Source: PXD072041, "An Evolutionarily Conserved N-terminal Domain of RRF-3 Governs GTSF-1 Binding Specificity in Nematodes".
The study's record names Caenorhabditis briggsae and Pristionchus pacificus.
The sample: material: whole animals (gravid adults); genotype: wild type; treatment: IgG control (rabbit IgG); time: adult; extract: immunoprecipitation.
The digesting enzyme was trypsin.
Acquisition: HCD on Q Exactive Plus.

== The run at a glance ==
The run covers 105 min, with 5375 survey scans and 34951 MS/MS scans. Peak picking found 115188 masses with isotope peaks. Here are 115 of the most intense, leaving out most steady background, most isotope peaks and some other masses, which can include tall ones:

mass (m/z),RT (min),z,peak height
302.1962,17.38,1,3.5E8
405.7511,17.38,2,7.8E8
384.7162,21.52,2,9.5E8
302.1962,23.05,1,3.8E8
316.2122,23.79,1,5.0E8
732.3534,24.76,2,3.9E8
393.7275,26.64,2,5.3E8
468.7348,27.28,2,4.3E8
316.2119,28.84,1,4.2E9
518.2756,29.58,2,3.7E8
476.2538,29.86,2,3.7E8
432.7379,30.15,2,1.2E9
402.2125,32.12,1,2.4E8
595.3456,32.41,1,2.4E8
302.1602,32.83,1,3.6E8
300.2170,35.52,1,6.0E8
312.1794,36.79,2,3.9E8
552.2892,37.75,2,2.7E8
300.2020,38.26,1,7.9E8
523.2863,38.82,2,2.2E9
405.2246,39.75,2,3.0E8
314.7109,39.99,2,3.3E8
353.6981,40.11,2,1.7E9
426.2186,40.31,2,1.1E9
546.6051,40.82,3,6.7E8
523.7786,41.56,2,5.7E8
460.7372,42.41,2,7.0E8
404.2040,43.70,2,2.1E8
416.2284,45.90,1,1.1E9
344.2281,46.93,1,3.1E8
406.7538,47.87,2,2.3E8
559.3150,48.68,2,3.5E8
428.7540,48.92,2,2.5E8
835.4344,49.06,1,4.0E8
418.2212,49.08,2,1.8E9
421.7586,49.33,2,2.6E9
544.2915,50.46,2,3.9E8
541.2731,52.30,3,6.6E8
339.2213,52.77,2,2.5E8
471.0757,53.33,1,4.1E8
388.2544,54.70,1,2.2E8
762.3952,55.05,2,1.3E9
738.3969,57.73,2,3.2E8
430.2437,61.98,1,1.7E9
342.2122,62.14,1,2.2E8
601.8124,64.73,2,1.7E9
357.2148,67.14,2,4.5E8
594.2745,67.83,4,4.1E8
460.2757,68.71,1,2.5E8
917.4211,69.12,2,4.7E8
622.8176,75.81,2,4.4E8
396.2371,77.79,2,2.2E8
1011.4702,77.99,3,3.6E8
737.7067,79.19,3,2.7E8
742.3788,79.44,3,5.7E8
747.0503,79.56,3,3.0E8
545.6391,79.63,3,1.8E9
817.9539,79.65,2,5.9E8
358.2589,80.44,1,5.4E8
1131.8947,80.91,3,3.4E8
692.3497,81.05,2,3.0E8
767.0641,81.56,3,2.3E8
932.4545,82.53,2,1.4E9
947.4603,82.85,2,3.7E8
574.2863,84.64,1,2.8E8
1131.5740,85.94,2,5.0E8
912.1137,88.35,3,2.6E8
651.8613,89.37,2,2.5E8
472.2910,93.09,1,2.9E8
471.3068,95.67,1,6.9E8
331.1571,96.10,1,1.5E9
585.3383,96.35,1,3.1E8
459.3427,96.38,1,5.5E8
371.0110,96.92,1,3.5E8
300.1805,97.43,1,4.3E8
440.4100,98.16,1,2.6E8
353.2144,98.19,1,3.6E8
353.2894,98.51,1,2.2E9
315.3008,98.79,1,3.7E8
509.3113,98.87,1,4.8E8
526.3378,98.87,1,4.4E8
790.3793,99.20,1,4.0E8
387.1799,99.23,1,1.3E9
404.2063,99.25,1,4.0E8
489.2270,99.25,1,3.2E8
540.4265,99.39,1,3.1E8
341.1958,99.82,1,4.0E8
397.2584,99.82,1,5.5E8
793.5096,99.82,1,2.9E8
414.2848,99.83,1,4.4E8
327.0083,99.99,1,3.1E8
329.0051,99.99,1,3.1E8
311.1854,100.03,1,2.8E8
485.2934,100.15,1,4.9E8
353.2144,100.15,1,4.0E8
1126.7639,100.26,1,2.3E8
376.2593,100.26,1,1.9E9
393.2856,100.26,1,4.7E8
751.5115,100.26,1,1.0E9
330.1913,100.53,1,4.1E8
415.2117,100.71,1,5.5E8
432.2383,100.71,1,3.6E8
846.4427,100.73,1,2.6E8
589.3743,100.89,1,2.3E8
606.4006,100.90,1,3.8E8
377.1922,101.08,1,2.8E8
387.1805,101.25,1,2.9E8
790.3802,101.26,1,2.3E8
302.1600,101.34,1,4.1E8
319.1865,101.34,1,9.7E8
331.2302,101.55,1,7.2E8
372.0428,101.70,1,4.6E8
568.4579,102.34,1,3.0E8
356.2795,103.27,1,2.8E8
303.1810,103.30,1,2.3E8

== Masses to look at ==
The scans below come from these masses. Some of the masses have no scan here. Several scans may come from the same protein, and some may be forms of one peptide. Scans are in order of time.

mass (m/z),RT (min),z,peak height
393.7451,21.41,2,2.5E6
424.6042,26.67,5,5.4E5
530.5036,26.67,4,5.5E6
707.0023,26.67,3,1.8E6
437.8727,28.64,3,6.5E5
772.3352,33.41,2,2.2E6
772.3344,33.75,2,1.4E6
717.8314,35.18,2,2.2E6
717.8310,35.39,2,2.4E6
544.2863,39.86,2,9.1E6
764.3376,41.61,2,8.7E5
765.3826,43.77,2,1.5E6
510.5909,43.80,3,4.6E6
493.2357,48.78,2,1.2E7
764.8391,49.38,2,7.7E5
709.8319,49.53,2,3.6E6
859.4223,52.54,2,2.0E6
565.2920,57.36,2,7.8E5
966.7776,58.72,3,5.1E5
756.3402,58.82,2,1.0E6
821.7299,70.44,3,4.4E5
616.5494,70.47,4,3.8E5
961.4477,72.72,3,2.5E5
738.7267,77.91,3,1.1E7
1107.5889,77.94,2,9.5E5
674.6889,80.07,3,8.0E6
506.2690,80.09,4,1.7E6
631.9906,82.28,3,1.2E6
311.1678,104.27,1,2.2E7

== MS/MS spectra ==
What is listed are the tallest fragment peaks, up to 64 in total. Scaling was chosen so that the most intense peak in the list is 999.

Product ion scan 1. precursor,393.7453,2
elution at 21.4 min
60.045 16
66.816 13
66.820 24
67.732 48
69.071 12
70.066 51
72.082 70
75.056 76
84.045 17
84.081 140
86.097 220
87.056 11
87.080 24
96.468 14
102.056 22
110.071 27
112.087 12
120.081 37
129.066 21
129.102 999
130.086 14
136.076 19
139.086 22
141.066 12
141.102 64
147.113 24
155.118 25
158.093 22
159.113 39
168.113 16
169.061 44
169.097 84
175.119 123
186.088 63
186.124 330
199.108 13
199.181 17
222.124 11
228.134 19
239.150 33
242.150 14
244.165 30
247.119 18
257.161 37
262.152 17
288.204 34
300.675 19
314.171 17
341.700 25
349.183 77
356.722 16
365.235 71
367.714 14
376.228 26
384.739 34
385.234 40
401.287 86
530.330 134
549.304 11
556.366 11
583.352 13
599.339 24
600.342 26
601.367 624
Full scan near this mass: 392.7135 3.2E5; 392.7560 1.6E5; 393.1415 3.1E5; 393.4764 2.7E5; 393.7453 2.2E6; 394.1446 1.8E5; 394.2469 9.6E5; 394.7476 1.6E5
Peak labels:
m/z 601.367: y(5)
m/z 186.124: b(2)
m/z 86.097: imm(L/I)
m/z 84.081: imm(K-NH3)
m/z 530.330: y(4)
m/z 175.119: y(1)
m/z 401.287: y(3)
m/z 169.097: b(2)-NH3
m/z 365.235: y(6)++
m/z 385.234: precursor-NH3++
m/z 257.161: b(3)
m/z 288.204: y(2)
m/z 384.739: precursor-H2O++
m/z 239.150: b(3)-H2O
m/z 102.056: imm(E)
m/z 158.093: y(1)-NH3
m/z 84.045: imm(E-H2O)
m/z 314.171: int(AEL)
m/z 168.113: b(2)-H2O
m/z 356.722: y(6)-NH3++
m/z 583.352: y(5)-H2O
m/z 112.087: imm(R-NH3)
Sequence: GKAELLR
How sure: confident

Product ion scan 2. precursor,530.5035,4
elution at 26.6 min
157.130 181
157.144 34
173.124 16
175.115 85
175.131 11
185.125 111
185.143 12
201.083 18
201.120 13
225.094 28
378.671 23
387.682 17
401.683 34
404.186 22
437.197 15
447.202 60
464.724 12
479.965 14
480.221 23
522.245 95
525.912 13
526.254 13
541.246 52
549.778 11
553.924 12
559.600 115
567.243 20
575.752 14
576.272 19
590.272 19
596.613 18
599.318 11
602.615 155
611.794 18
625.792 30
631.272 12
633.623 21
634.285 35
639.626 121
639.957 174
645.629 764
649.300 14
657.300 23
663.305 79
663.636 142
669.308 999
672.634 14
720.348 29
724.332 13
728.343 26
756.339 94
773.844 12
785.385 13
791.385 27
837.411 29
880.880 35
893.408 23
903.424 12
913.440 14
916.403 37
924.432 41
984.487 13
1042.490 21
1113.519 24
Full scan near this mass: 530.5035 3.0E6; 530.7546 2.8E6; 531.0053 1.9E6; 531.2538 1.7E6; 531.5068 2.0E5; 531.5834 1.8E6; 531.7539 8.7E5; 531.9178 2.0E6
Peak labels:
m/z 669.308: y(5)
m/z 645.629: y(15)+++
m/z 602.615: y(14)+++
m/z 559.600: y(13)+++
m/z 756.339: y(6)
m/z 447.202: y(7)++
m/z 541.246: y(4)
m/z 378.671: y(6)++
m/z 893.408: y(7)
m/z 404.186: y(3)
m/z 567.243: y(9)-NH3++
m/z 575.752: y(9)++
m/z 526.254: precursor-NH3++++
m/z 903.424: y(14)++
m/z 631.272: y(10)-H2O++
m/z 773.844: y(12)-NH3++
Sequence: LAEELRQEQEHSQHNDR
How sure: confident

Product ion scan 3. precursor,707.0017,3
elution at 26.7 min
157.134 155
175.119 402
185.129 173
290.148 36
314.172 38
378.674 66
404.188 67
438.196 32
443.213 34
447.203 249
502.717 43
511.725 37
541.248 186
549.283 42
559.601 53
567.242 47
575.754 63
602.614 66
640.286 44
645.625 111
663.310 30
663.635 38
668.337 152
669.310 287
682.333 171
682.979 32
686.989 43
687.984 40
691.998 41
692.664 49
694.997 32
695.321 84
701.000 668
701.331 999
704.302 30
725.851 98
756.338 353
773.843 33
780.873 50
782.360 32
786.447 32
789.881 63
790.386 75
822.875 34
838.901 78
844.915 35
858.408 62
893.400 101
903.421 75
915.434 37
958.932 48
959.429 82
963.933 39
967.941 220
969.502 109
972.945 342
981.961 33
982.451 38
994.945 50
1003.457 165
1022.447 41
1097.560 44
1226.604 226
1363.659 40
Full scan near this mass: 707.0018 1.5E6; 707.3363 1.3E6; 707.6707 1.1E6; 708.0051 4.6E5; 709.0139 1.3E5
Same neutral mass as scan 2, in a different charge state and at about the same time. The peaks in common include that scan's y(6), y(6)++, y(7), y(7)++, y(9)++, y(14)++, y(14)+++ and y(15)+++.
Peak labels:
m/z 701.331: precursor-NH3+++
m/z 701.000: precursor-H2O+++
m/z 175.119: y(1)
m/z 756.338: y(6)
m/z 972.945: b(16)++
m/z 669.310: y(5)
m/z 447.203: y(7)++
m/z 1226.604: b(10)
m/z 967.941: y(15)++
m/z 541.248: y(4)
m/z 185.129: b(2)
m/z 682.333: b(11)++
m/z 1003.457: y(16)++
m/z 157.134: a(2)
m/z 645.625: y(15)+++
m/z 969.502: b(8)
m/z 893.400: y(7)
m/z 725.851: b(12)++
m/z 959.429: y(15)-NH3++
m/z 838.901: y(13)++
m/z 790.386: b(13)++ isotope
m/z 903.421: y(14)++
m/z 404.188: y(3)
m/z 602.614: y(14)+++
m/z 378.674: y(6)++
m/z 575.754: y(9)++
m/z 789.881: b(13)++
m/z 858.408: b(14)++
m/z 780.873: b(13)-H2O++
m/z 994.945: y(16)-NH3++
m/z 958.932: y(15)-H2O++
m/z 567.242: y(9)-NH3++
m/z 1097.560: b(9)
m/z 502.717: y(8)-H2O++
m/z 549.283: b(9)++
m/z 1022.447: y(8)
m/z 1363.659: b(11)
m/z 963.933: b(16)-H2O++
m/z 314.172: b(3)
m/z 511.725: y(8)++
m/z 915.434: b(15)++
m/z 290.148: y(2)
m/z 443.213: b(4)
m/z 773.843: y(12)-NH3++
m/z 782.360: y(12)++
m/z 438.196: y(7)-H2O++
m/z 704.302: y(11)++
Sequence: LAEELRQEQEHSQHNDR
How sure: confident

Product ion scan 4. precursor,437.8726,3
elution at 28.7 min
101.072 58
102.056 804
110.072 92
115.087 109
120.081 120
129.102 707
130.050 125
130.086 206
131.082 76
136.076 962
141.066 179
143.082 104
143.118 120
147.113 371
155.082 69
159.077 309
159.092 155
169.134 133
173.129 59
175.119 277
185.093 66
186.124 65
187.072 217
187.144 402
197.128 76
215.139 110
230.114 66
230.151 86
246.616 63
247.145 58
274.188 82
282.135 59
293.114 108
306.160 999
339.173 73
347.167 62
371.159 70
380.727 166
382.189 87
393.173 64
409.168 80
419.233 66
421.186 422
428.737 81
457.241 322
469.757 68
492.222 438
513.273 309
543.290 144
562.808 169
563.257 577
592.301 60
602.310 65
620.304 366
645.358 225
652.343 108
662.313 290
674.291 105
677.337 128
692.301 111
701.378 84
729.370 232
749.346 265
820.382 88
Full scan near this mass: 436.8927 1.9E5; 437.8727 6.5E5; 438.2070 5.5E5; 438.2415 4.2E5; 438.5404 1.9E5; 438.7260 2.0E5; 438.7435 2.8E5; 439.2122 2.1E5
Peak labels:
m/z 306.160: y(2)
m/z 136.076: imm(Y)
m/z 102.056: imm(E)
m/z 563.257: y(5)
m/z 492.222: y(4)
m/z 421.186: y(3)
m/z 620.304: b(5)
m/z 457.241: b(4)
m/z 159.077: int(AD-CO)
m/z 175.119: y(1)
m/z 749.346: b(6)
m/z 187.072: int(AD)
m/z 120.081: b(2)-H2O++
m/z 692.301: y(6)
m/z 115.087: int(AA-CO)
m/z 293.114: int(EY)
m/z 674.291: y(6)-H2O
m/z 143.082: int(AA)
m/z 820.382: b(7)
m/z 246.616: y(4)++
m/z 282.135: y(5)++
m/z 101.072: imm(Q)
Sequence: KQAEYEAADMR
How sure: confident

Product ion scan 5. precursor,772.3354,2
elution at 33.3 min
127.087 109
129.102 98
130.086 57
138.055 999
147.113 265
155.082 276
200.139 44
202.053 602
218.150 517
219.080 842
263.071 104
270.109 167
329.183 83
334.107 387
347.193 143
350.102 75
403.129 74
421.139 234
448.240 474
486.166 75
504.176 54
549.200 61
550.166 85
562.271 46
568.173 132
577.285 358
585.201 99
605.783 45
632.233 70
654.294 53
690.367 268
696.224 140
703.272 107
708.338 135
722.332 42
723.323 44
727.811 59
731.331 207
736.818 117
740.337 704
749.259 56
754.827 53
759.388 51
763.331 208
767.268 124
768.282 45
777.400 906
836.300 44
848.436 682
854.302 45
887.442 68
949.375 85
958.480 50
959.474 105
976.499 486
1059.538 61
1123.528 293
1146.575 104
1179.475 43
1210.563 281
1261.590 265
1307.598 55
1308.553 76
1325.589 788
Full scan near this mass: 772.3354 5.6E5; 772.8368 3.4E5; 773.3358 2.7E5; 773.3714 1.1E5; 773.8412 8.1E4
Peak labels:
m/z 777.400: y(7)
m/z 219.080: b(2)
m/z 1325.589: y(12)
m/z 740.337: precursor-CH4SO++
m/z 848.436: y(8)
m/z 218.150: y(2)
m/z 976.499: y(9)
m/z 448.240: y(4)
m/z 334.107: b(3)
m/z 577.285: y(5)
m/z 1123.528: y(10)
m/z 1210.563: y(11)
m/z 155.082: b(2)-CH4SO
m/z 690.367: y(6)
m/z 1261.590: y(12)-CH4SO
m/z 147.113: y(1)
m/z 421.139: b(4)
m/z 763.331: precursor-H2O++
m/z 270.109: b(3)-CH4SO
m/z 347.193: y(3)
m/z 568.173: b(5)
m/z 767.268: b(7)
m/z 736.818: y(13)++
m/z 703.272: b(7)-CH4SO
m/z 959.474: y(9)-NH3
m/z 263.071: int(M(+15.99)D)
m/z 129.102: y(1)-H2O
m/z 550.166: b(5)-H2O
m/z 949.375: b(9)-H2O
m/z 329.183: y(3)-H2O
m/z 1308.553: y(12)-NH3
m/z 350.102: int(M(+15.99)DS)
m/z 403.129: b(4)-H2O
m/z 632.233: b(6)-CH4SO
m/z 1059.538: y(10)-CH4SO
m/z 727.811: y(13)-H2O++
m/z 130.086: y(1)-NH3
m/z 749.259: b(7)-H2O
m/z 504.176: b(5)-CH4SO
m/z 654.294: y(12)-H2O++
m/z 759.388: y(7)-H2O
m/z 958.480: y(9)-H2O
m/z 562.271: y(10)++
m/z 605.783: y(11)++
m/z 854.302: b(8)
m/z 200.139: y(2)-H2O
m/z 1179.475: b(11)-H2O
Sequence: AM(+15.99)DSM(+15.99)QASLETEAK
How sure: confident

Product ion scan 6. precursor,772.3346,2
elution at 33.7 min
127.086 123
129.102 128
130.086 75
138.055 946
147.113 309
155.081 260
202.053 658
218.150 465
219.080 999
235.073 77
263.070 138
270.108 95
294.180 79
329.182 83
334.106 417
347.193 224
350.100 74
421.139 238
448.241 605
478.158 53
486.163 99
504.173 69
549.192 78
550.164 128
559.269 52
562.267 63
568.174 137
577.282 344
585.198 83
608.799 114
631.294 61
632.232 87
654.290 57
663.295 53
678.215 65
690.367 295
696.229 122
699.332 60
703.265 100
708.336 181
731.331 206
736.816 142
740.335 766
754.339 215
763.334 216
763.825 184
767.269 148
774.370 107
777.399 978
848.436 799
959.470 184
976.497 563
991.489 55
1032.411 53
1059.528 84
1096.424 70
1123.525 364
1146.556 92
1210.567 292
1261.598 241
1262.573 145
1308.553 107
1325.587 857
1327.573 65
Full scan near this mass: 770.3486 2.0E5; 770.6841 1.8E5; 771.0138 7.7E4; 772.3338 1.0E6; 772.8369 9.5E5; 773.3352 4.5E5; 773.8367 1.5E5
The same precursor as scan 5 and at about the same time. The peaks in common include that scan's y(7), y(8), y(9), y(10), y(10)++, y(11), y(12) and y(13)++.
Peak labels:
m/z 219.080: b(2)
m/z 777.399: y(7)
m/z 1325.587: y(12)
m/z 848.436: y(8)
m/z 740.335: precursor-CH4SO++
m/z 448.241: y(4)
m/z 976.497: y(9)
m/z 218.150: y(2)
m/z 334.106: b(3)
m/z 1123.525: y(10)
m/z 577.282: y(5)
m/z 147.113: y(1)
m/z 690.367: y(6)
m/z 1210.567: y(11)
m/z 155.081: b(2)-CH4SO
m/z 1261.598: y(12)-CH4SO
m/z 421.139: b(4)
m/z 347.193: y(3)
m/z 763.334: precursor-H2O++
m/z 959.470: y(9)-NH3
m/z 763.825: precursor-NH3++
m/z 767.269: b(7)
m/z 736.816: y(13)++
m/z 263.070: int(M(+15.99)D)
m/z 568.174: b(5)
m/z 550.164: b(5)-H2O
m/z 129.102: y(1)-H2O
m/z 696.229: b(6)
m/z 1308.553: y(12)-NH3
m/z 270.108: b(3)-CH4SO
m/z 1146.556: y(11)-CH4SO
m/z 632.232: b(6)-CH4SO
m/z 1059.528: y(10)-CH4SO
m/z 329.182: y(3)-H2O
m/z 235.073: int(SM(+15.99))
m/z 130.086: y(1)-NH3
m/z 350.100: int(M(+15.99)DS)
m/z 1096.424: b(10)
m/z 504.173: b(5)-CH4SO
m/z 562.267: y(10)++
m/z 654.290: y(12)-H2O++
m/z 663.295: y(12)++
m/z 478.158: int(DSM(+15.99)Q)
m/z 559.269: y(5)-H2O
Sequence: AM(+15.99)DSM(+15.99)QASLETEAK
How sure: confident

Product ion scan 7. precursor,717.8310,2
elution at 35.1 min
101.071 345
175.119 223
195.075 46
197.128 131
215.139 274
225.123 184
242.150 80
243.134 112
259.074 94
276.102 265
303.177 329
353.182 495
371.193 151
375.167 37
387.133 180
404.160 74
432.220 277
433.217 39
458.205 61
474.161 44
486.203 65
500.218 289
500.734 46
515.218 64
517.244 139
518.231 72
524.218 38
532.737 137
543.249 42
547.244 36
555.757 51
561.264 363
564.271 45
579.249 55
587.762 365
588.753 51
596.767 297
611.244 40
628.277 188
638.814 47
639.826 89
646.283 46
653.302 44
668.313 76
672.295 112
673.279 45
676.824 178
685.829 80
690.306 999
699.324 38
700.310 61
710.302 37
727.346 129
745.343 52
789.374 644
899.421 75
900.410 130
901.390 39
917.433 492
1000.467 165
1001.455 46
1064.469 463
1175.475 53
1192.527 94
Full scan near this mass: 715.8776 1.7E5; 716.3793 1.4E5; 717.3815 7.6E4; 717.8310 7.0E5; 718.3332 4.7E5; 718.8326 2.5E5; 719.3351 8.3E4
Peak labels:
m/z 690.306: y(5)
m/z 789.374: y(6)
m/z 353.182: b(3)-H2O
m/z 917.433: y(7)
m/z 1064.469: y(8)
m/z 587.762: y(9)-H2O++
m/z 561.264: y(4)
m/z 101.071: imm(Q)
m/z 303.177: y(2)
m/z 596.767: y(9)++
m/z 500.218: b(4)-H2O
m/z 432.220: y(3)
m/z 215.139: a(2)
m/z 276.102: int(QM(+15.99))
m/z 175.119: y(1)
m/z 628.277: b(5)-H2O
m/z 225.123: b(2)-H2O
m/z 1000.467: y(8)-CH4SO
m/z 371.193: b(3)
m/z 517.244: int(LQM(+15.99)Q)
m/z 532.737: y(8)++
m/z 900.410: y(7)-NH3
m/z 727.346: b(6)-H2O
m/z 243.134: b(2)
m/z 672.295: y(5)-H2O
m/z 1192.527: y(9)
m/z 242.150: int(LQ)
m/z 685.829: precursor-CH4SO++
m/z 899.421: y(7)-H2O
m/z 404.160: int(QM(+15.99)Q)
m/z 518.231: b(4)
m/z 646.283: b(5)
m/z 673.279: y(5)-NH3
m/z 543.249: y(4)-H2O
m/z 375.167: int(M(+15.99)QV)
Sequence: ELQM(+15.99)QVEEEQR
How sure: confident

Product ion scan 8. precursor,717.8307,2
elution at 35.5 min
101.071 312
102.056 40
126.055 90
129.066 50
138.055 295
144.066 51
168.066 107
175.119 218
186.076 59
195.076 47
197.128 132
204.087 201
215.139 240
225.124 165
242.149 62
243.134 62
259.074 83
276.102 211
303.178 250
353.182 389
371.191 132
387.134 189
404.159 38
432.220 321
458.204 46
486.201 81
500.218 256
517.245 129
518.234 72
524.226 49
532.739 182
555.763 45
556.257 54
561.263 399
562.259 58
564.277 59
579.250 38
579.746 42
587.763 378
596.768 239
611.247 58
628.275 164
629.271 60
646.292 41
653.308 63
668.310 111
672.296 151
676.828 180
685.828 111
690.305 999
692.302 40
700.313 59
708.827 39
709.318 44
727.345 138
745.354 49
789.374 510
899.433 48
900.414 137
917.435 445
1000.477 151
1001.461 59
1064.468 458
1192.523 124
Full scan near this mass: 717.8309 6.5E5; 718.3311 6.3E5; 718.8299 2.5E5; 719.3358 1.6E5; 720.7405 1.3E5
Same precursor as scan 7 and at about the same time. Shared peaks include scan 7's y(4), y(5), y(6), y(7), y(8), y(8)++, y(9) and y(9)++.
Peak labels:
m/z 690.305: y(5)
m/z 789.374: y(6)
m/z 1064.468: y(8)
m/z 917.435: y(7)
m/z 561.263: y(4)
m/z 353.182: b(3)-H2O
m/z 587.763: y(9)-H2O++
m/z 432.220: y(3)
m/z 101.071: imm(Q)
m/z 500.218: b(4)-H2O
m/z 303.178: y(2)
m/z 215.139: a(2)
m/z 596.768: y(9)++
m/z 175.119: y(1)
m/z 276.102: int(QM(+15.99))
m/z 532.739: y(8)++
m/z 225.124: b(2)-H2O
m/z 628.275: b(5)-H2O
m/z 672.296: y(5)-H2O
m/z 727.345: b(6)-H2O
m/z 900.414: y(7)-NH3
m/z 371.191: b(3)
m/z 517.245: int(LQM(+15.99)Q)
m/z 1192.523: y(9)
m/z 685.828: precursor-CH4SO++
m/z 518.234: b(4)
m/z 653.308: y(10)++
m/z 242.149: int(LQ)
m/z 243.134: b(2)
m/z 745.354: b(6)
m/z 524.226: y(8)-NH3++
m/z 709.318: precursor-NH3++
m/z 646.292: b(5)
m/z 102.056: a(1)
m/z 708.827: precursor-H2O++
m/z 404.159: int(QM(+15.99)Q)
Sequence: ELQM(+15.99)QVEEEQR
How sure: confident

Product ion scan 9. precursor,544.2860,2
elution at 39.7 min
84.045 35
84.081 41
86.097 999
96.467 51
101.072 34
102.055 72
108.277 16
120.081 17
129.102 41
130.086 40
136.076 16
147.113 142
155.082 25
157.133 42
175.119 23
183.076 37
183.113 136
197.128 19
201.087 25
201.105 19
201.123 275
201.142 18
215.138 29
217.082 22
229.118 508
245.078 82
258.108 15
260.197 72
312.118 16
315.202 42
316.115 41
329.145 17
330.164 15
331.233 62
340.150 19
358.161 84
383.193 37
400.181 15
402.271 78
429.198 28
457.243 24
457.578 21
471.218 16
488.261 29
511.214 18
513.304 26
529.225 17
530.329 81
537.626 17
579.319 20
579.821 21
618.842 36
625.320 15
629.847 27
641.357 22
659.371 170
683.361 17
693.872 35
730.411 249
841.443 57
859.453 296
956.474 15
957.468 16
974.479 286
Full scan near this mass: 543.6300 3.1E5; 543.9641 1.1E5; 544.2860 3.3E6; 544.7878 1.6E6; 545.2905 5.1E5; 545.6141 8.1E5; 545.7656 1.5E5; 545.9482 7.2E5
Peak labels:
m/z 86.097: imm(L/I)
m/z 229.118: b(2)
m/z 859.453: y(8)
m/z 974.479: y(9)
m/z 201.123: a(2)
m/z 730.411: y(7)
m/z 659.371: y(6)
m/z 147.113: y(1)
m/z 358.161: b(3)
m/z 245.078: int(DE)
m/z 530.329: y(5)
m/z 402.271: y(4)
m/z 102.055: imm(E)
m/z 260.197: y(2)
m/z 331.233: y(3)
m/z 841.443: y(8)-H2O
m/z 84.081: imm(K-NH3)
m/z 316.115: int(DEA)
m/z 129.102: y(1)-H2O
m/z 130.086: y(1)-NH3
m/z 183.076: int(EA-H2O)
m/z 84.045: imm(E-H2O)
m/z 101.072: imm(Q)
m/z 429.198: b(4)
m/z 513.304: y(5)-NH3
m/z 201.087: int(EA)
m/z 217.082: int(DE-CO)
m/z 641.357: y(6)-H2O
m/z 340.150: b(3)-H2O
m/z 329.145: int(AEQ)
m/z 956.474: y(9)-H2O
m/z 258.108: int(EQ)
m/z 400.181: int(AEQA)
m/z 330.164: a(3)
Sequence: LDEAEQAALK
How sure: confident

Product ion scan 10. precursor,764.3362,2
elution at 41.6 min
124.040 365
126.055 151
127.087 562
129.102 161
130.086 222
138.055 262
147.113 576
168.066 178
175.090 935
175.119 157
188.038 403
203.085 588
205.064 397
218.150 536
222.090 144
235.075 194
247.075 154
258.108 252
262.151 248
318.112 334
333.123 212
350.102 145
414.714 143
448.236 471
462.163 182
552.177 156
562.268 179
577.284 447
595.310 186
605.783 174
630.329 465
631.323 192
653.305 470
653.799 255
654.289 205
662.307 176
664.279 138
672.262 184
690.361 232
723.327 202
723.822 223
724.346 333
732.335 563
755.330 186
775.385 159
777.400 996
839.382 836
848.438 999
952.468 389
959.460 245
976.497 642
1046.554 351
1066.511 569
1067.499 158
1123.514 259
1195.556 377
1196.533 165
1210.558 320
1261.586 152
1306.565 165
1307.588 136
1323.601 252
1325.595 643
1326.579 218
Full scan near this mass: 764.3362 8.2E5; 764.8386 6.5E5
Compared with scan 6, this peptide measures about 16.00 Da lighter. Recurring here: that scan's y(6), y(7), y(8), y(9), y(10), y(10)++, y(11) and y(12). Shifted by that mass: that scan's b(2) to 203.085, b(3) to 318.112, b(5) to 552.177.
Peak labels:
m/z 848.438: y(8)
m/z 777.400: y(7)
m/z 175.090: a(2)
m/z 1325.595: y(12)
m/z 976.497: y(9)
m/z 203.085: b(2)
m/z 147.113: y(1)
m/z 732.335: precursor-CH4SO++
m/z 218.150: y(2)
m/z 448.236: y(4)
m/z 577.284: y(5)
m/z 318.112: b(3)
m/z 1210.558: y(11)
m/z 1123.514: y(10)
m/z 959.460: y(9)-NH3
m/z 690.361: y(6)
m/z 130.086: y(1)-NH3
m/z 654.289: y(12)-H2O++
m/z 235.075: int(SM(+15.99))
m/z 755.330: precursor-H2O++
m/z 562.268: y(10)++
m/z 605.783: y(11)++
m/z 129.102: y(1)-H2O
m/z 552.177: b(5)
m/z 247.075: int(MD)
m/z 1261.586: y(12)-CH4SO
m/z 350.102: int(DSM(+15.99))
m/z 1307.588: y(12)-H2O
Sequence: AMDSM(+15.99)QASLETEAK
How sure: confident

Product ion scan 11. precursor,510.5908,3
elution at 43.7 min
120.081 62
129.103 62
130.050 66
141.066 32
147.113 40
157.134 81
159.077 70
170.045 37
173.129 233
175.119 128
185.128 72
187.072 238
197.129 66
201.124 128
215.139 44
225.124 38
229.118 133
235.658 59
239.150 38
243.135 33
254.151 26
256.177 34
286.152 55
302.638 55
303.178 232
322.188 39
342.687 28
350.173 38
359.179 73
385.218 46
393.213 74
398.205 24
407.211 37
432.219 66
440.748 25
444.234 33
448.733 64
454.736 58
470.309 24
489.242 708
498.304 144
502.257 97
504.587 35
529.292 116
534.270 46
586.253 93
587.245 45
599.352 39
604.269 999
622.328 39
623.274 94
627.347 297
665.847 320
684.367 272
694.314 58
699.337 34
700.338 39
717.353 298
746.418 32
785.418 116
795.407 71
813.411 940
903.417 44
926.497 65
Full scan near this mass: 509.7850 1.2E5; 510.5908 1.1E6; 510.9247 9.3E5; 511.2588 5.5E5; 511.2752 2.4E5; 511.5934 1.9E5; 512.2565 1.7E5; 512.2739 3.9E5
Peak labels:
m/z 604.269: y(5)
m/z 813.411: b(7)
m/z 489.242: y(4)
m/z 717.353: y(6)
m/z 627.347: b(5)
m/z 684.367: b(6)
m/z 187.072: int(EG)
m/z 303.178: y(2)
m/z 498.304: b(4)
m/z 229.118: int(LD)
m/z 201.124: int(LD-CO)
m/z 175.119: y(1)
m/z 785.418: a(7)
m/z 586.253: y(5)-H2O
m/z 359.179: y(6)++
m/z 795.407: b(7)-H2O
m/z 159.077: int(EG-CO)
m/z 432.219: y(3)
m/z 926.497: b(8)
m/z 120.081: b(2)-NH3++
m/z 286.152: y(2)-NH3
m/z 302.638: y(5)++
m/z 385.218: b(3)
m/z 587.245: y(5)-NH3
m/z 903.417: y(8)
m/z 215.139: int(EL-CO)
m/z 599.352: a(5)
m/z 239.150: b(2)-NH3
m/z 350.173: y(6)-H2O++
m/z 225.124: int(EL-H2O)
m/z 407.211: b(7)++
m/z 504.587: precursor-H2O+++
m/z 256.177: b(2)
m/z 699.337: y(6)-H2O
m/z 243.135: int(EL)
m/z 342.687: b(6)++
m/z 470.309: a(4)
m/z 398.205: b(7)-H2O++
Sequence: VRELEGELDGEQR
How sure: confident

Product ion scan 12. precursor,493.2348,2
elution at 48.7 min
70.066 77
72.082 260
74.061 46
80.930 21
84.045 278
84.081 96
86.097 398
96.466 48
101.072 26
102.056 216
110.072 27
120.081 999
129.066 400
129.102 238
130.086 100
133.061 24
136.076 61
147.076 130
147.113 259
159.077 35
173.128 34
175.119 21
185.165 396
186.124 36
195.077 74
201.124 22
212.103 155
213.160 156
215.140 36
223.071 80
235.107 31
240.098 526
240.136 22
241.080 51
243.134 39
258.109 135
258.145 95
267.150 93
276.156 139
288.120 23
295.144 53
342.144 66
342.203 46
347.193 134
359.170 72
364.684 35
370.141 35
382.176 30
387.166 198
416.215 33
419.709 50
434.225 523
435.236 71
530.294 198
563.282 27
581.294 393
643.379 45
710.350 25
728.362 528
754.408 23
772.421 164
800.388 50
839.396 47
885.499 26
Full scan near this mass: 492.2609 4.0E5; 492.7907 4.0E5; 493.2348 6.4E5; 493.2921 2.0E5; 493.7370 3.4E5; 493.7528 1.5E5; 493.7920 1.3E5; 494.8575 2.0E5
Peak labels:
m/z 120.081: imm(F)
m/z 728.362: y(6)
m/z 240.098: b(2)-H2O
m/z 434.225: y(4)
m/z 581.294: y(5)
m/z 84.045: imm(E-H2O)
m/z 147.113: y(1)
m/z 129.102: y(1)-H2O
m/z 102.056: a(1)
m/z 387.166: b(3)-H2O
m/z 276.156: y(2)
m/z 258.109: b(2)
m/z 347.193: y(3)
m/z 130.086: y(1)-NH3
m/z 84.081: imm(K-NH3)
m/z 258.145: y(2)-H2O
m/z 267.150: int(FF-CO)
m/z 295.144: int(FF)
m/z 241.080: b(2)-NH3
m/z 419.709: y(7)-H2O++
m/z 839.396: y(7)-NH3
m/z 364.684: y(6)++
m/z 159.077: int(SA)
m/z 416.215: y(4)-H2O
m/z 235.107: int(FS)
m/z 382.176: int(FFS)
m/z 563.282: y(5)-H2O
m/z 101.072: imm(Q)
m/z 710.350: y(6)-H2O
m/z 288.120: int(SAE)
Sequence: EQFFSAEK
How sure: confident

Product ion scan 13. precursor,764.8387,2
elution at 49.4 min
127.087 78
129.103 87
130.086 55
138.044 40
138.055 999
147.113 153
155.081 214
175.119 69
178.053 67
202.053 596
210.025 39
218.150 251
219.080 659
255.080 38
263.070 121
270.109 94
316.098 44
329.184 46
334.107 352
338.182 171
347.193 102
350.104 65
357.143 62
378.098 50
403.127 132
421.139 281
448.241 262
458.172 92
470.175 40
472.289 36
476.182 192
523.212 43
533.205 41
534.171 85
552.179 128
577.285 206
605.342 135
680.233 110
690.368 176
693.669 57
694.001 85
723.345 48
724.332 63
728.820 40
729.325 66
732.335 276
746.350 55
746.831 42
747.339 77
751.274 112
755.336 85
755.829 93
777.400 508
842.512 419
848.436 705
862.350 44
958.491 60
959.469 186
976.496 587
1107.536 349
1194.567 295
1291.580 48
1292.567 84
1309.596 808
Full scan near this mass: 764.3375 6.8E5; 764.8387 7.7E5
Peak labels:
m/z 1309.596: y(12)
m/z 848.436: y(8)
m/z 219.080: b(2)
m/z 976.496: y(9)
m/z 777.400: y(7)
m/z 334.107: b(3)
m/z 1107.536: y(10)
m/z 1194.567: y(11)
m/z 421.139: b(4)
m/z 732.335: precursor-CH4SO++
m/z 448.241: y(4)
m/z 218.150: y(2)
m/z 155.081: b(2)-CH4SO
m/z 577.285: y(5)
m/z 959.469: y(9)-NH3
m/z 690.368: y(6)
m/z 147.113: y(1)
m/z 403.127: b(4)-H2O
m/z 552.179: b(5)
m/z 263.070: int(M(+15.99)D)
m/z 751.274: b(7)
m/z 680.233: b(6)
m/z 347.193: y(3)
m/z 270.109: b(3)-CH4SO
m/z 755.829: precursor-NH3++
m/z 129.103: y(1)-H2O
m/z 534.171: b(5)-H2O
m/z 755.336: precursor-H2O++
m/z 1292.567: y(12)-NH3
m/z 729.325: y(13)++ isotope
m/z 350.104: int(M(+15.99)DS)
m/z 357.143: b(4)-CH4SO
m/z 958.491: y(9)-H2O
m/z 130.086: y(1)-NH3
m/z 1291.580: y(12)-H2O
m/z 329.184: y(3)-H2O
m/z 316.098: b(3)-H2O
m/z 728.820: y(13)++
Sequence: AM(+15.99)DSMQASLETEAK at M+1
How sure: confident

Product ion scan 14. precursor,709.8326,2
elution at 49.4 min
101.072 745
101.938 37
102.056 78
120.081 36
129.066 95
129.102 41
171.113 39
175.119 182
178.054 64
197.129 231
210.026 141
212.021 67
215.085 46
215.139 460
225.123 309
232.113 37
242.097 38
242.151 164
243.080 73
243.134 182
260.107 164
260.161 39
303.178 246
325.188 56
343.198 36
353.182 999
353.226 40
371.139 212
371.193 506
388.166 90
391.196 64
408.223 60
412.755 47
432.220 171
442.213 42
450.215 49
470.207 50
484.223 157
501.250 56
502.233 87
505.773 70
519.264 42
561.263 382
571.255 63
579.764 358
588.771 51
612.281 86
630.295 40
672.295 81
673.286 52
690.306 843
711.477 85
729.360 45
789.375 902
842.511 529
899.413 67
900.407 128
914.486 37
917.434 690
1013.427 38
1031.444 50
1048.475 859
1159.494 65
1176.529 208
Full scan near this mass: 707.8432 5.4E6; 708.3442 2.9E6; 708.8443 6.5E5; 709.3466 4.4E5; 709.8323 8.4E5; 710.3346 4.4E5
Against scan 8, the neutral mass is about 16.00 Da lighter. The peaks in common include that scan's b(3), y(1), y(2), y(3), y(4), y(5), y(6) and y(7). Moved by the same mass: scan 8's b(4) to 502.233, b(5) to 630.295, b(6) to 729.360, y(8) to 1048.475, y(9) to 1176.529.
Peak labels:
m/z 353.182: b(3)-H2O
m/z 789.375: y(6)
m/z 1048.475: y(8)
m/z 690.306: y(5)
m/z 101.072: imm(Q)
m/z 917.434: y(7)
m/z 371.193: b(3)
m/z 215.139: a(2)
m/z 561.263: y(4)
m/z 579.764: y(9)-H2O++
m/z 225.123: b(2)-H2O
m/z 303.178: y(2)
m/z 1176.529: y(9)
m/z 243.134: b(2)
m/z 175.119: y(1)
m/z 432.220: y(3)
m/z 260.107: int(QM)
m/z 242.151: int(LQ)
m/z 484.223: b(4)-H2O
m/z 900.407: y(7)-NH3
m/z 388.166: int(QMQ)
m/z 502.233: b(4)
m/z 612.281: b(5)-H2O
m/z 672.295: y(5)-H2O
m/z 102.056: a(1)
m/z 501.250: int(LQMQ)
m/z 673.286: y(5)-NH3
m/z 588.771: y(9)++
m/z 1031.444: y(8)-NH3
m/z 450.215: y(7)-H2O++
m/z 729.360: b(6)
m/z 630.295: b(5)
m/z 232.113: int(QM-CO)
m/z 343.198: a(3)
Sequence: ELQMQVEEEQR
How sure: confident

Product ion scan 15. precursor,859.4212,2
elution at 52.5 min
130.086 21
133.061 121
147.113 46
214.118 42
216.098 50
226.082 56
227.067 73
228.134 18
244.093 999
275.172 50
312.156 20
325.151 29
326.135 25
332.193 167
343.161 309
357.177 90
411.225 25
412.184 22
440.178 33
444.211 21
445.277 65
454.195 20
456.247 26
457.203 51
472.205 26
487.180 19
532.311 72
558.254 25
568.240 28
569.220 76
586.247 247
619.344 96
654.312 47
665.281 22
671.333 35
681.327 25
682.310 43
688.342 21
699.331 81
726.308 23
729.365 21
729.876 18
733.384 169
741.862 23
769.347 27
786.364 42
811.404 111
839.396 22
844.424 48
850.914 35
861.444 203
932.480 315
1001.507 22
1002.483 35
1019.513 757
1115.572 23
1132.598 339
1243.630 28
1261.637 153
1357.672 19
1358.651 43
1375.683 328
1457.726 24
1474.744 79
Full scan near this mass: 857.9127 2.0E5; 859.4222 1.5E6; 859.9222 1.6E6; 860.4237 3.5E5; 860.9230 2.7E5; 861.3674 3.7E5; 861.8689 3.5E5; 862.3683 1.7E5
Peak labels:
m/z 244.093: b(2)
m/z 1019.513: y(11)
m/z 1132.598: y(12)
m/z 1375.683: y(14)
m/z 932.480: y(10)
m/z 343.161: b(3)
m/z 586.247: b(5)
m/z 861.444: y(9)
m/z 733.384: y(8)
m/z 332.193: y(4)
m/z 1261.637: y(13)
m/z 619.344: y(7)
m/z 357.177: int(NEL)
m/z 699.331: b(6)
m/z 1474.744: y(15)
m/z 569.220: b(5)-NH3
m/z 227.067: b(2)-NH3
m/z 532.311: y(6)
m/z 445.277: y(5)
m/z 226.082: b(2)-H2O
m/z 457.203: b(4)
m/z 275.172: y(3)
m/z 216.098: a(2)
m/z 844.424: y(9)-NH3
m/z 147.113: y(1)
m/z 1358.651: y(14)-NH3
m/z 682.310: b(6)-NH3
m/z 786.364: b(7)
m/z 214.118: int(VN)
m/z 850.914: precursor-NH3++
m/z 1002.483: y(11)-NH3
m/z 671.333: a(6)
m/z 440.178: b(4)-NH3
m/z 325.151: b(3)-H2O
m/z 568.240: b(5)-H2O
m/z 1243.630: y(13)-H2O
m/z 456.247: int(VNEL)
m/z 326.135: b(3)-NH3
m/z 558.254: a(5)
m/z 681.327: b(6)-H2O
m/z 1457.726: y(15)-NH3
m/z 1115.572: y(12)-NH3
m/z 1001.507: y(11)-H2O
m/z 839.396: b(8)-H2O
m/z 444.211: int(NELS)
m/z 130.086: y(1)-NH3
m/z 688.342: y(14)++
m/z 729.365: y(15)-NH3++
m/z 1357.672: y(14)-H2O
m/z 228.134: int(QV)
Sequence: DQVNELSAQNSSLGGAK
How sure: confident

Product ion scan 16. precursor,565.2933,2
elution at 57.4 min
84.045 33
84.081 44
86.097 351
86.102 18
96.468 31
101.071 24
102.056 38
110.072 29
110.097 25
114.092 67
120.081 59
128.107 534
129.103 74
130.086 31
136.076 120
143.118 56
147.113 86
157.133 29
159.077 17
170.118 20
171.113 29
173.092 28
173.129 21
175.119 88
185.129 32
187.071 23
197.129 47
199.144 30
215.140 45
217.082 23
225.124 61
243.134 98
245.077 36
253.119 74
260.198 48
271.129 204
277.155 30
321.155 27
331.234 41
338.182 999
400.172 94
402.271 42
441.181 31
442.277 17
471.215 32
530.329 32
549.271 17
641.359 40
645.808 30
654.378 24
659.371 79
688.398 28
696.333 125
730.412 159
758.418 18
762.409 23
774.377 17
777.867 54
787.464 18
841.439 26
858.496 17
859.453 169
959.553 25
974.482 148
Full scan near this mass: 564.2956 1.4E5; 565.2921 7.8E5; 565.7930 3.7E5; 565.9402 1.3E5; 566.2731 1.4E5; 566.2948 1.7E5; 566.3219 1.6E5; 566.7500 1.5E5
Against scan 9, the neutral mass is about 42.01 Da heavier. Recurring here: that scan's y(2), y(3), y(4), y(5), y(6), y(7), y(8) and y(9). Shifted by that mass: scan 9's b(2) to 271.129, b(3) to 400.172, b(4) to 471.215.
Peak labels:
m/z 128.107: a(1)
m/z 86.097: imm(L/I)
m/z 271.129: b(2)
m/z 859.453: y(8)
m/z 730.412: y(7)
m/z 974.482: y(9)
m/z 243.134: a(2)
m/z 400.172: b(3)
m/z 147.113: y(1)
m/z 659.371: y(6)
m/z 253.119: b(2)-H2O
m/z 129.103: y(1)-H2O
m/z 260.198: y(2)
m/z 84.081: imm(K-NH3)
m/z 402.271: y(4)
m/z 331.234: y(3)
m/z 641.359: y(6)-H2O
m/z 102.056: imm(E)
m/z 245.077: int(DE)
m/z 84.045: imm(E-H2O)
m/z 185.129: int(AL)
m/z 471.215: b(4)
m/z 530.329: y(5)
m/z 130.086: y(1)-NH3
m/z 157.133: int(AL-CO)
m/z 841.439: y(8)-H2O
m/z 101.071: imm(Q)
m/z 217.082: int(DE-CO)
Sequence: (+42.01)-LDEAEQAALK
How sure: probable

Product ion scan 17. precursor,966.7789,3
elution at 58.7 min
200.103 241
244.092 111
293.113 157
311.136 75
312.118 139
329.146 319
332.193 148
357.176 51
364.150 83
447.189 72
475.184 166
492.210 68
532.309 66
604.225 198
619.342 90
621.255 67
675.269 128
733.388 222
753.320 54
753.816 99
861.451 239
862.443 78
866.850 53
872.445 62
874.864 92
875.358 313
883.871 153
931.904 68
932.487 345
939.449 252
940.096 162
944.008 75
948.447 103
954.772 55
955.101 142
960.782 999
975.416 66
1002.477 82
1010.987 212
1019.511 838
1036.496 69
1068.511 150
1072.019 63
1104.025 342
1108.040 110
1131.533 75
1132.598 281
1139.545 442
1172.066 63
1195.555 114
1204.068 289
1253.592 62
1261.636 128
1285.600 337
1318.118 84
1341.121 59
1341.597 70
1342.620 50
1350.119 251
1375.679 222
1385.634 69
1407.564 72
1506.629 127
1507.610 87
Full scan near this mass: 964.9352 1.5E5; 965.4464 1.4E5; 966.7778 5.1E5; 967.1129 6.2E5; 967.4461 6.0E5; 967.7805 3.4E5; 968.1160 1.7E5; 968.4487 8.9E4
Compared with scan 15, this peptide measures about 1180.49 Da heavier. Recurring here: scan 15's y(7), y(8), y(9), y(10), y(11), y(12), y(13) and y(14).
Peak labels:
m/z 960.782: precursor-H2O+++
m/z 1019.511: y(11)
m/z 1139.545: y(22)++
m/z 932.487: y(10)
m/z 1104.025: y(21)++
m/z 1285.600: y(24)++
m/z 329.146: b(3)
m/z 875.358: b(15)-NH3++
m/z 1204.068: y(23)++
m/z 1132.598: y(12)
m/z 1350.119: y(25)++
m/z 200.103: b(2)
m/z 861.451: y(9)
m/z 1375.679: y(14)
m/z 733.388: y(8)
m/z 1010.987: y(19)++
m/z 604.225: b(5)-NH3
m/z 475.184: b(4)-NH3
m/z 293.113: int(EY)
m/z 883.871: b(15)++
m/z 1068.511: y(20)++
m/z 332.193: y(4)
m/z 312.118: b(3)-NH3
m/z 675.269: b(6)-NH3
m/z 1261.636: y(13)
m/z 1506.629: b(13)-NH3
m/z 1195.555: y(23)-NH3++
m/z 244.092: int(DQ)
m/z 753.816: b(13)-NH3++
m/z 874.864: b(15)-H2O++
m/z 619.342: y(7)
m/z 1318.118: y(25)-CH4SO++
m/z 364.150: int(AEY)
m/z 1002.477: y(11)-NH3
m/z 311.136: b(3)-H2O
m/z 1407.564: b(12)-NH3
m/z 1341.597: y(25)-NH3++
m/z 1385.634: y(26)++
m/z 492.210: b(4)
m/z 931.904: b(16)-NH3++
m/z 621.255: b(5)
m/z 975.416: b(17)-NH3++
m/z 532.309: y(6)
m/z 1072.019: y(21)-CH4SO++
m/z 1172.066: y(23)-CH4SO++
m/z 1253.592: y(24)-CH4SO++
m/z 1341.121: y(25)-H2O++
m/z 753.320: b(13)-H2O++
m/z 357.176: int(NEL)
Sequence: QAEYEAADM(+15.99)RDQVNELSAQNSSLGGAK
How sure: confident

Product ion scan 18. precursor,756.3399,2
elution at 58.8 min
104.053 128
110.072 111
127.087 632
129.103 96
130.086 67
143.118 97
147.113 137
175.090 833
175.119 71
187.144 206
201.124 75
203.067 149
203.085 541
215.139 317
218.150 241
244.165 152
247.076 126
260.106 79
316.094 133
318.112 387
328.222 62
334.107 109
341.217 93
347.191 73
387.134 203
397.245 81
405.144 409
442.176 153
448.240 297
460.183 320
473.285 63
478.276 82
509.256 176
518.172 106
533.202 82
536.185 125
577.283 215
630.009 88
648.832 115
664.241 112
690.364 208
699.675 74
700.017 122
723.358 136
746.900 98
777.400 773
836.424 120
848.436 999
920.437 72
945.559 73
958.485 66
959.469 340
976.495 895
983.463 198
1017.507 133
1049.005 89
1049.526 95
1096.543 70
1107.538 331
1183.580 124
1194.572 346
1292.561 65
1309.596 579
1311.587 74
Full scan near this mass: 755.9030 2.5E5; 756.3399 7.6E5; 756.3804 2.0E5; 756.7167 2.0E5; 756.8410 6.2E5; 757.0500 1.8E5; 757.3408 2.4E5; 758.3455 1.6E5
Compared with scan 10, this peptide measures about 15.99 Da lighter. Recurring here: that scan's y(1), y(2), y(4), y(5), y(6), y(7), y(8) and y(9). Shifted by that mass: scan 10's b(5) to 536.185, y(10) to 1107.538, y(11) to 1194.572, y(12) to 1309.596.
Peak labels:
m/z 848.436: y(8)
m/z 976.495: y(9)
m/z 175.090: a(2)
m/z 777.400: y(7)
m/z 1309.596: y(12)
m/z 203.085: b(2)
m/z 405.144: b(4)
m/z 318.112: b(3)
m/z 1194.572: y(11)
m/z 959.469: y(9)-NH3
m/z 1107.538: y(10)
m/z 448.240: y(4)
m/z 218.150: y(2)
m/z 577.283: y(5)
m/z 690.364: y(6)
m/z 387.134: b(4)-H2O
m/z 203.067: int(DS)
m/z 147.113: y(1)
m/z 316.094: int(MDS-H2O)
m/z 104.053: imm(M)
m/z 247.076: int(MD)
m/z 536.185: b(5)
m/z 664.241: b(6)
m/z 334.107: int(MDS)
m/z 518.172: b(5)-H2O
m/z 129.103: y(1)-H2O
m/z 260.106: int(MQ)
m/z 201.124: y(2)-NH3
m/z 347.191: y(3)
m/z 130.086: y(1)-NH3
m/z 958.485: y(9)-H2O
m/z 1292.561: y(12)-NH3
Sequence: AMDSMQASLETEAK
How sure: confident

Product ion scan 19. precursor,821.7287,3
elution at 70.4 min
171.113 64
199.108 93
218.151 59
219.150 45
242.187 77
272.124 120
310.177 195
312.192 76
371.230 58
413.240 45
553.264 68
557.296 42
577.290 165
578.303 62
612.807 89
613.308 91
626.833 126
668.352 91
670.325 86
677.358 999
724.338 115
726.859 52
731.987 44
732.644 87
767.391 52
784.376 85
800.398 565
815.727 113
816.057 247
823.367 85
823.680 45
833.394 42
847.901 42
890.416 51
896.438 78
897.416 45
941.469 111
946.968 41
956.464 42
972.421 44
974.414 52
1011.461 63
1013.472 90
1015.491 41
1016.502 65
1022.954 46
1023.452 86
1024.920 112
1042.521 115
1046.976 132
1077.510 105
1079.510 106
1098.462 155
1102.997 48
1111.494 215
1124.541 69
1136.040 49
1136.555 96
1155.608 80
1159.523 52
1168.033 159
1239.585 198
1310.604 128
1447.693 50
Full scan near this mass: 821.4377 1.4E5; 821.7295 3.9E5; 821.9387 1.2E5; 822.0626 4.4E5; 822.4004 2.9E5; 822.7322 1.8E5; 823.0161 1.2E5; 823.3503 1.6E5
Peak labels:
m/z 800.398: precursor-CH4SO+++
m/z 816.057: precursor-NH3+++
m/z 1111.494: y(19)++
m/z 1239.585: y(10)
m/z 310.177: y(2)
m/z 577.290: b(10)++
m/z 1168.033: y(20)++
m/z 1046.976: y(18)++
m/z 1310.604: y(11)
m/z 724.338: y(12)++
m/z 815.727: precursor-H2O+++
m/z 1077.510: b(19)++
m/z 1136.555: b(10)-NH3
m/z 613.308: b(11)++ isotope
m/z 612.807: b(11)++
m/z 670.325: b(12)++
m/z 784.376: b(14)++
m/z 896.438: y(7)
m/z 242.187: b(2)
m/z 1124.541: y(9)
m/z 553.264: y(4)
m/z 1016.502: b(9)
m/z 1011.461: y(8)
m/z 371.230: b(3)
m/z 726.859: b(13)++
m/z 767.391: y(6)
m/z 1159.523: y(20)-NH3++
m/z 890.416: b(16)-H2O++
m/z 1447.693: y(12)
m/z 1136.040: y(20)-CH4SO++
m/z 1102.997: y(19)-NH3++
m/z 897.416: y(15)++
m/z 557.296: b(5)
m/z 946.968: b(17)-H2O++
Sequence: KLEGEIQAM(+15.99)HADLDETLNEYK
How sure: confident

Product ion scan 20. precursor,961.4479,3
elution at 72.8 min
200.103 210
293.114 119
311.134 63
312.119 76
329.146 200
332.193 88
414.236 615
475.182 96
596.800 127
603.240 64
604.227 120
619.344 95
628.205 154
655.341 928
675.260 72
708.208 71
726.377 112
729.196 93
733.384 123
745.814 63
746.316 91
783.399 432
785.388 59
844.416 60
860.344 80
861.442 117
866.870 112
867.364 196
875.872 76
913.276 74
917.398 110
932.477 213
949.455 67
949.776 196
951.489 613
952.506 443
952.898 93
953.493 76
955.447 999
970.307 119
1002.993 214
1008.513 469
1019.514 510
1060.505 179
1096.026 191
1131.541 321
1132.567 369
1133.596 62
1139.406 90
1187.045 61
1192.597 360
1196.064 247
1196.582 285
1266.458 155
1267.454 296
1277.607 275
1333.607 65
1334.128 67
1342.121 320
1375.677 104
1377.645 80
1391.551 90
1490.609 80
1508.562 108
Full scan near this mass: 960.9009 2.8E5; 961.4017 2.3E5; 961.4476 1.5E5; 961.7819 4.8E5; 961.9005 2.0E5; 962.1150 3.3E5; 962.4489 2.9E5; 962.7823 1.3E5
Compared with scan 17, the neutral mass is about 15.99 Da lighter. The peaks in common include that scan's b(3), y(4), y(7), y(8), y(9), y(10), y(11) and y(14). Shifted by that mass, divided by the ion's charge: scan 17's b(15)++ to 875.872, y(19)++ to 1002.993, y(20)++ to 1060.505, y(21)++ to 1096.026, y(22)++ to 1131.541.
Peak labels:
m/z 955.447: precursor-H2O+++
m/z 1019.514: y(11)
m/z 1131.541: y(22)++
m/z 1342.121: y(25)++
m/z 1277.607: y(24)++
m/z 1196.064: y(23)++
m/z 1002.993: y(19)++
m/z 932.477: y(10)
m/z 200.103: b(2)
m/z 329.146: b(3)
m/z 867.364: b(15)-NH3++
m/z 1096.026: y(21)++
m/z 1060.505: y(20)++
m/z 733.384: y(8)
m/z 604.227: b(5)-NH3
m/z 293.114: int(EY)
m/z 861.442: y(9)
m/z 866.870: b(15)-H2O++
m/z 1375.677: y(14)
m/z 475.182: b(4)-NH3
m/z 619.344: y(7)
m/z 746.316: b(13)-NH3++ isotope
m/z 1391.551: b(12)-NH3
m/z 332.193: y(4)
m/z 860.344: b(8)-H2O
m/z 1377.645: y(26)++
m/z 312.119: b(3)-NH3
m/z 875.872: b(15)++
m/z 675.260: b(6)-NH3
m/z 1333.607: y(25)-NH3++
m/z 603.240: b(5)-H2O
m/z 311.134: b(3)-H2O
m/z 745.814: b(13)-NH3++
m/z 844.416: y(9)-NH3
Sequence: QAEYEAADMRDQVNELSAQNSSLGGAK
How sure: confident

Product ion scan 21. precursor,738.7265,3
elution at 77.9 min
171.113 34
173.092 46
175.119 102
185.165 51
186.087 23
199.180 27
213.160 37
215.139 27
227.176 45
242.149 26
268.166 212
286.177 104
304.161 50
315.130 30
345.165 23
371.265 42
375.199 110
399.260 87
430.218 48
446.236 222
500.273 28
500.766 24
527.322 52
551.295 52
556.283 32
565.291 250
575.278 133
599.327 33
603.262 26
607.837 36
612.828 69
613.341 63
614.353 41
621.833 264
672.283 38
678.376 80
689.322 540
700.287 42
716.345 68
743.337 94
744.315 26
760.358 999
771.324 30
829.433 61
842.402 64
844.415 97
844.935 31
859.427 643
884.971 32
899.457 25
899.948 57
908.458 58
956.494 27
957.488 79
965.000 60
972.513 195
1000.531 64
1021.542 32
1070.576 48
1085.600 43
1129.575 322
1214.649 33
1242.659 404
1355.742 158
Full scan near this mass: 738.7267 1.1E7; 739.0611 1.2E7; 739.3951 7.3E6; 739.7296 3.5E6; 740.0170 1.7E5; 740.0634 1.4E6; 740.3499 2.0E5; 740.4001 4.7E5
Peak labels:
m/z 760.358: y(7)
m/z 859.427: y(8)
m/z 689.322: y(6)
m/z 1242.659: b(11)
m/z 1129.575: b(10)
m/z 621.833: b(11)++
m/z 565.291: b(10)++
m/z 446.236: y(4)
m/z 268.166: b(3)-H2O
m/z 972.513: y(9)
m/z 1355.742: b(12)
m/z 575.278: y(5)
m/z 375.199: y(3)
m/z 286.177: b(3)
m/z 175.119: y(1)
m/z 743.337: y(7)-NH3
m/z 399.260: b(4)
m/z 678.376: b(12)++
m/z 612.828: b(11)-H2O++
m/z 1000.531: b(9)
m/z 842.402: y(8)-NH3
m/z 965.000: y(17)++
m/z 908.458: y(16)++
m/z 899.948: y(16)-NH3++
m/z 527.322: b(5)
m/z 185.165: int(LV-CO)
m/z 304.161: y(2)
m/z 430.218: y(8)++
m/z 173.092: b(2)
m/z 227.176: int(LL)
m/z 1085.600: y(10)
m/z 371.265: a(4)
m/z 614.353: b(6)
m/z 213.160: int(LV)
m/z 171.113: int(VA)
m/z 1214.649: y(11)
m/z 1021.542: y(18)++
m/z 556.283: b(10)-H2O++
m/z 884.971: b(16)++
m/z 315.130: int(ANE)
m/z 500.273: int(KEEL)
m/z 956.494: y(17)-NH3++
m/z 199.180: int(LL-CO)
m/z 215.139: int(TL)
m/z 242.149: int(LQ)
m/z 899.457: y(16)-H2O++
m/z 500.766: b(9)++
m/z 186.087: int(AN)
m/z 345.165: y(6)++
Sequence: ATLLQSEKEELLVANEAAER
How sure: confident

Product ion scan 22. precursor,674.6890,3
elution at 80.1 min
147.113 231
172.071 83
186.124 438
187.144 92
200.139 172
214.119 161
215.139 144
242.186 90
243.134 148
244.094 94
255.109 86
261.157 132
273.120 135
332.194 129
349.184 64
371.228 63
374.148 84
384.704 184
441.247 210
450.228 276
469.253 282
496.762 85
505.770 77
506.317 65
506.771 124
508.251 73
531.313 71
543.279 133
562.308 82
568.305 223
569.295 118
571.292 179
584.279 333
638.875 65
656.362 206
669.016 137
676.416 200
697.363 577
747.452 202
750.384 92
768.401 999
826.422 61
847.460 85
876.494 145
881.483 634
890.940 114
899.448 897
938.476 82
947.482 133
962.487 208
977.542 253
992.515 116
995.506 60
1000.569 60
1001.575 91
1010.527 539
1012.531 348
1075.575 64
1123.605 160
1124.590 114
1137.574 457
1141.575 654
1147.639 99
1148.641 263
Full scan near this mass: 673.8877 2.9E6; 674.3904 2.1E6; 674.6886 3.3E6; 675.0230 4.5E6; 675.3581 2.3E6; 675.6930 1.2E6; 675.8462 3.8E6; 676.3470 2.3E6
Peak labels:
m/z 768.401: y(7)
m/z 899.448: b(8)
m/z 1141.575: b(10)
m/z 881.483: y(8)
m/z 697.363: y(6)
m/z 1010.527: y(9)
m/z 1012.531: b(9)
m/z 584.279: y(5)
m/z 469.253: y(4)
m/z 450.228: b(8)++
m/z 147.113: y(1)
m/z 441.247: y(8)++
m/z 656.362: b(6)
m/z 384.704: y(7)++
m/z 571.292: b(10)++
m/z 1123.605: y(10)
m/z 243.134: int(LE)
m/z 215.139: int(LE-CO)
m/z 669.016: precursor-NH3+++
m/z 947.482: y(17)++
m/z 543.279: b(5)
m/z 261.157: y(2)
m/z 332.194: y(3)
m/z 506.771: b(9)++
m/z 992.515: y(9)-H2O
m/z 890.940: y(16)++
m/z 244.094: int(NE)
m/z 750.384: y(7)-H2O
m/z 242.186: b(2)
m/z 496.762: y(9)-H2O++
m/z 562.308: y(10)++
m/z 938.476: b(17)++
m/z 505.770: y(9)++
m/z 349.184: y(6)++
m/z 371.228: b(3)
m/z 826.422: y(15)++
m/z 995.506: b(9)-NH3
Sequence: KLEGDINELEIALDHANK
How sure: confident

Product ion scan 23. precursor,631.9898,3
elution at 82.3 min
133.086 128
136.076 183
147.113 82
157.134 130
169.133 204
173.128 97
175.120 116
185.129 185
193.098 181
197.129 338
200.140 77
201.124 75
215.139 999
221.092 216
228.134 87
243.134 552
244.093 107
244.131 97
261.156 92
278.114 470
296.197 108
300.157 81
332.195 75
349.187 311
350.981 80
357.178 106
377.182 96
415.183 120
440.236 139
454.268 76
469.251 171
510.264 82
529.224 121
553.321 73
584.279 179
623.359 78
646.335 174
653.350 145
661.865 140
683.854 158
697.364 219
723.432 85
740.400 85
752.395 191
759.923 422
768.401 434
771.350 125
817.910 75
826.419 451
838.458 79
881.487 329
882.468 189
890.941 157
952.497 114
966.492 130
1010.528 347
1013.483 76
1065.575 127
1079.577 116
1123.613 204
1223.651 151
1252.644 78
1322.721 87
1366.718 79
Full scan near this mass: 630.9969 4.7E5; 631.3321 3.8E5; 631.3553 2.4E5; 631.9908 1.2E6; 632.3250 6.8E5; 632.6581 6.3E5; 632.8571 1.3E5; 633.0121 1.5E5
Relative to scan 22, this peptide measures about 128.10 Da lighter. Recurring here: that scan's y(6), y(6)++, y(7), y(8), y(9), y(10), y(15)++ and y(16)++. Moved by the same mass: that scan's b(3) to 243.134 (b(2) here), b(5) to 415.183 (b(4) here), b(8) to 771.350 (b(7) here), b(10) to 1013.483 (b(9) here).
Peak labels:
m/z 215.139: a(2)
m/z 243.134: b(2)
m/z 826.419: y(15)++
m/z 768.401: y(7)
m/z 1010.528: y(9)
m/z 881.487: y(8)
m/z 349.187: y(6)++
m/z 697.364: y(6)
m/z 1123.613: y(10)
m/z 185.129: int(IA)
m/z 584.279: y(5)
m/z 469.251: y(4)
m/z 683.854: y(12)++
m/z 890.941: y(16)++
m/z 157.134: int(IA-CO)
m/z 771.350: b(7)
m/z 415.183: b(4)
m/z 244.093: int(NE)
m/z 357.178: int(INE)
m/z 244.131: y(2)-NH3
m/z 261.156: y(2)
m/z 228.134: int(IN)
m/z 740.400: y(13)++
m/z 147.113: y(1)
m/z 300.157: b(3)
m/z 1252.644: y(11)
m/z 200.140: int(IN-CO)
m/z 1013.483: b(9)
m/z 332.195: y(3)
m/z 817.910: y(15)-NH3++
Sequence: LEGDINELEIALDHANK
How sure: confident

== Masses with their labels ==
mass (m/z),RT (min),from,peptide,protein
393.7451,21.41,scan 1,GKAELLR,Unc-54 (A0A2A6B7G8)
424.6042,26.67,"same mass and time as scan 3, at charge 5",LAEELRQEQEHSQHNDR,Unc-54 (A0A2A6B7G8)
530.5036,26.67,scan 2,LAEELRQEQEHSQHNDR,Unc-54 (A0A2A6B7G8)
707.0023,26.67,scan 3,LAEELRQEQEHSQHNDR,Unc-54 (A0A2A6B7G8)
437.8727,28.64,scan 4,KQAEYEAADMR,Unc-54 (A0A2A6B7G8)
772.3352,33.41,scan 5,AM(+15.99)DSM(+15.99)QASLETEAK,Unc-54 (A0A2A6B7G8)
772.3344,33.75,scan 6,AM(+15.99)DSM(+15.99)QASLETEAK,Unc-54 (A0A2A6B7G8)
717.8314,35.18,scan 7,ELQM(+15.99)QVEEEQR,Unc-54 (A0A2A6B7G8)
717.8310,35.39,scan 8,ELQM(+15.99)QVEEEQR,Unc-54 (A0A2A6B7G8)
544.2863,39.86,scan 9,LDEAEQAALK,Unc-54 (A0A2A6B7G8)
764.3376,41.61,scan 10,AMDSM(+15.99)QASLETEAK,Unc-54 (A0A2A6B7G8)
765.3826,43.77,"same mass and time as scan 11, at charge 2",VRELEGELDGEQR,Unc-54 (A0A2A6B7G8)
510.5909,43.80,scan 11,VRELEGELDGEQR,Unc-54 (A0A2A6B7G8)
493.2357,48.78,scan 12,EQFFSAEK,Unc-54 (A0A2A6B7G8)
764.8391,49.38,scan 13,AM(+15.99)DSMQASLETEAK at M+1,Unc-54 (A0A2A6B7G8)
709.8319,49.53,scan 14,ELQMQVEEEQR,Unc-54 (A0A2A6B7G8)
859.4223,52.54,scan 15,DQVNELSAQNSSLGGAK,Unc-54 (A0A2A6B7G8)
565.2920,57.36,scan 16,(+42.01)-LDEAEQAALK,Unc-54 (A0A2A6B7G8)
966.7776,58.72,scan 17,QAEYEAADM(+15.99)RDQVNELSAQNSSLGGAK,Unc-54 (A0A2A6B7G8)
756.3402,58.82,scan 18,AMDSMQASLETEAK,Unc-54 (A0A2A6B7G8)
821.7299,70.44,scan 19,KLEGEIQAM(+15.99)HADLDETLNEYK,Unc-54 (A0A2A6B7G8)
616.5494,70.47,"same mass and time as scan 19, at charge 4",KLEGEIQAM(+15.99)HADLDETLNEYK,Unc-54 (A0A2A6B7G8)
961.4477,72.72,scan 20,QAEYEAADMRDQVNELSAQNSSLGGAK,Unc-54 (A0A2A6B7G8)
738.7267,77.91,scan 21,ATLLQSEKEELLVANEAAER,Unc-54 (A0A2A6B7G8)
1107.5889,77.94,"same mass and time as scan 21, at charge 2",ATLLQSEKEELLVANEAAER,Unc-54 (A0A2A6B7G8)
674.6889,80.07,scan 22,KLEGDINELEIALDHANK,Unc-54 (A0A2A6B7G8)
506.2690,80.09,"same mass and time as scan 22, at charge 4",KLEGDINELEIALDHANK,Unc-54 (A0A2A6B7G8)
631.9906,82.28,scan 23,LEGDINELEIALDHANK,Unc-54 (A0A2A6B7G8)
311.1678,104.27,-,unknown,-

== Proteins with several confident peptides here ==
- Scans 1, 2, 3, 4, 5, 6, 7, 8, 9, 10, 11, 12, 13, 14, 15, 16, 17, 18, 19, 20, 21, 22 and 23: 14 peptides of Unc-54 (WBGene00117763, A0A2A6B7G8, Pristionchus pacificus). These scans cover residues 1612-1632, 1636-1653, 1671-1681, 1688-1695, 1697-1716, 1719-1746, 1748-1768, 1784-1800, 1816-1825 and 1838-1850 of its 1973 residues.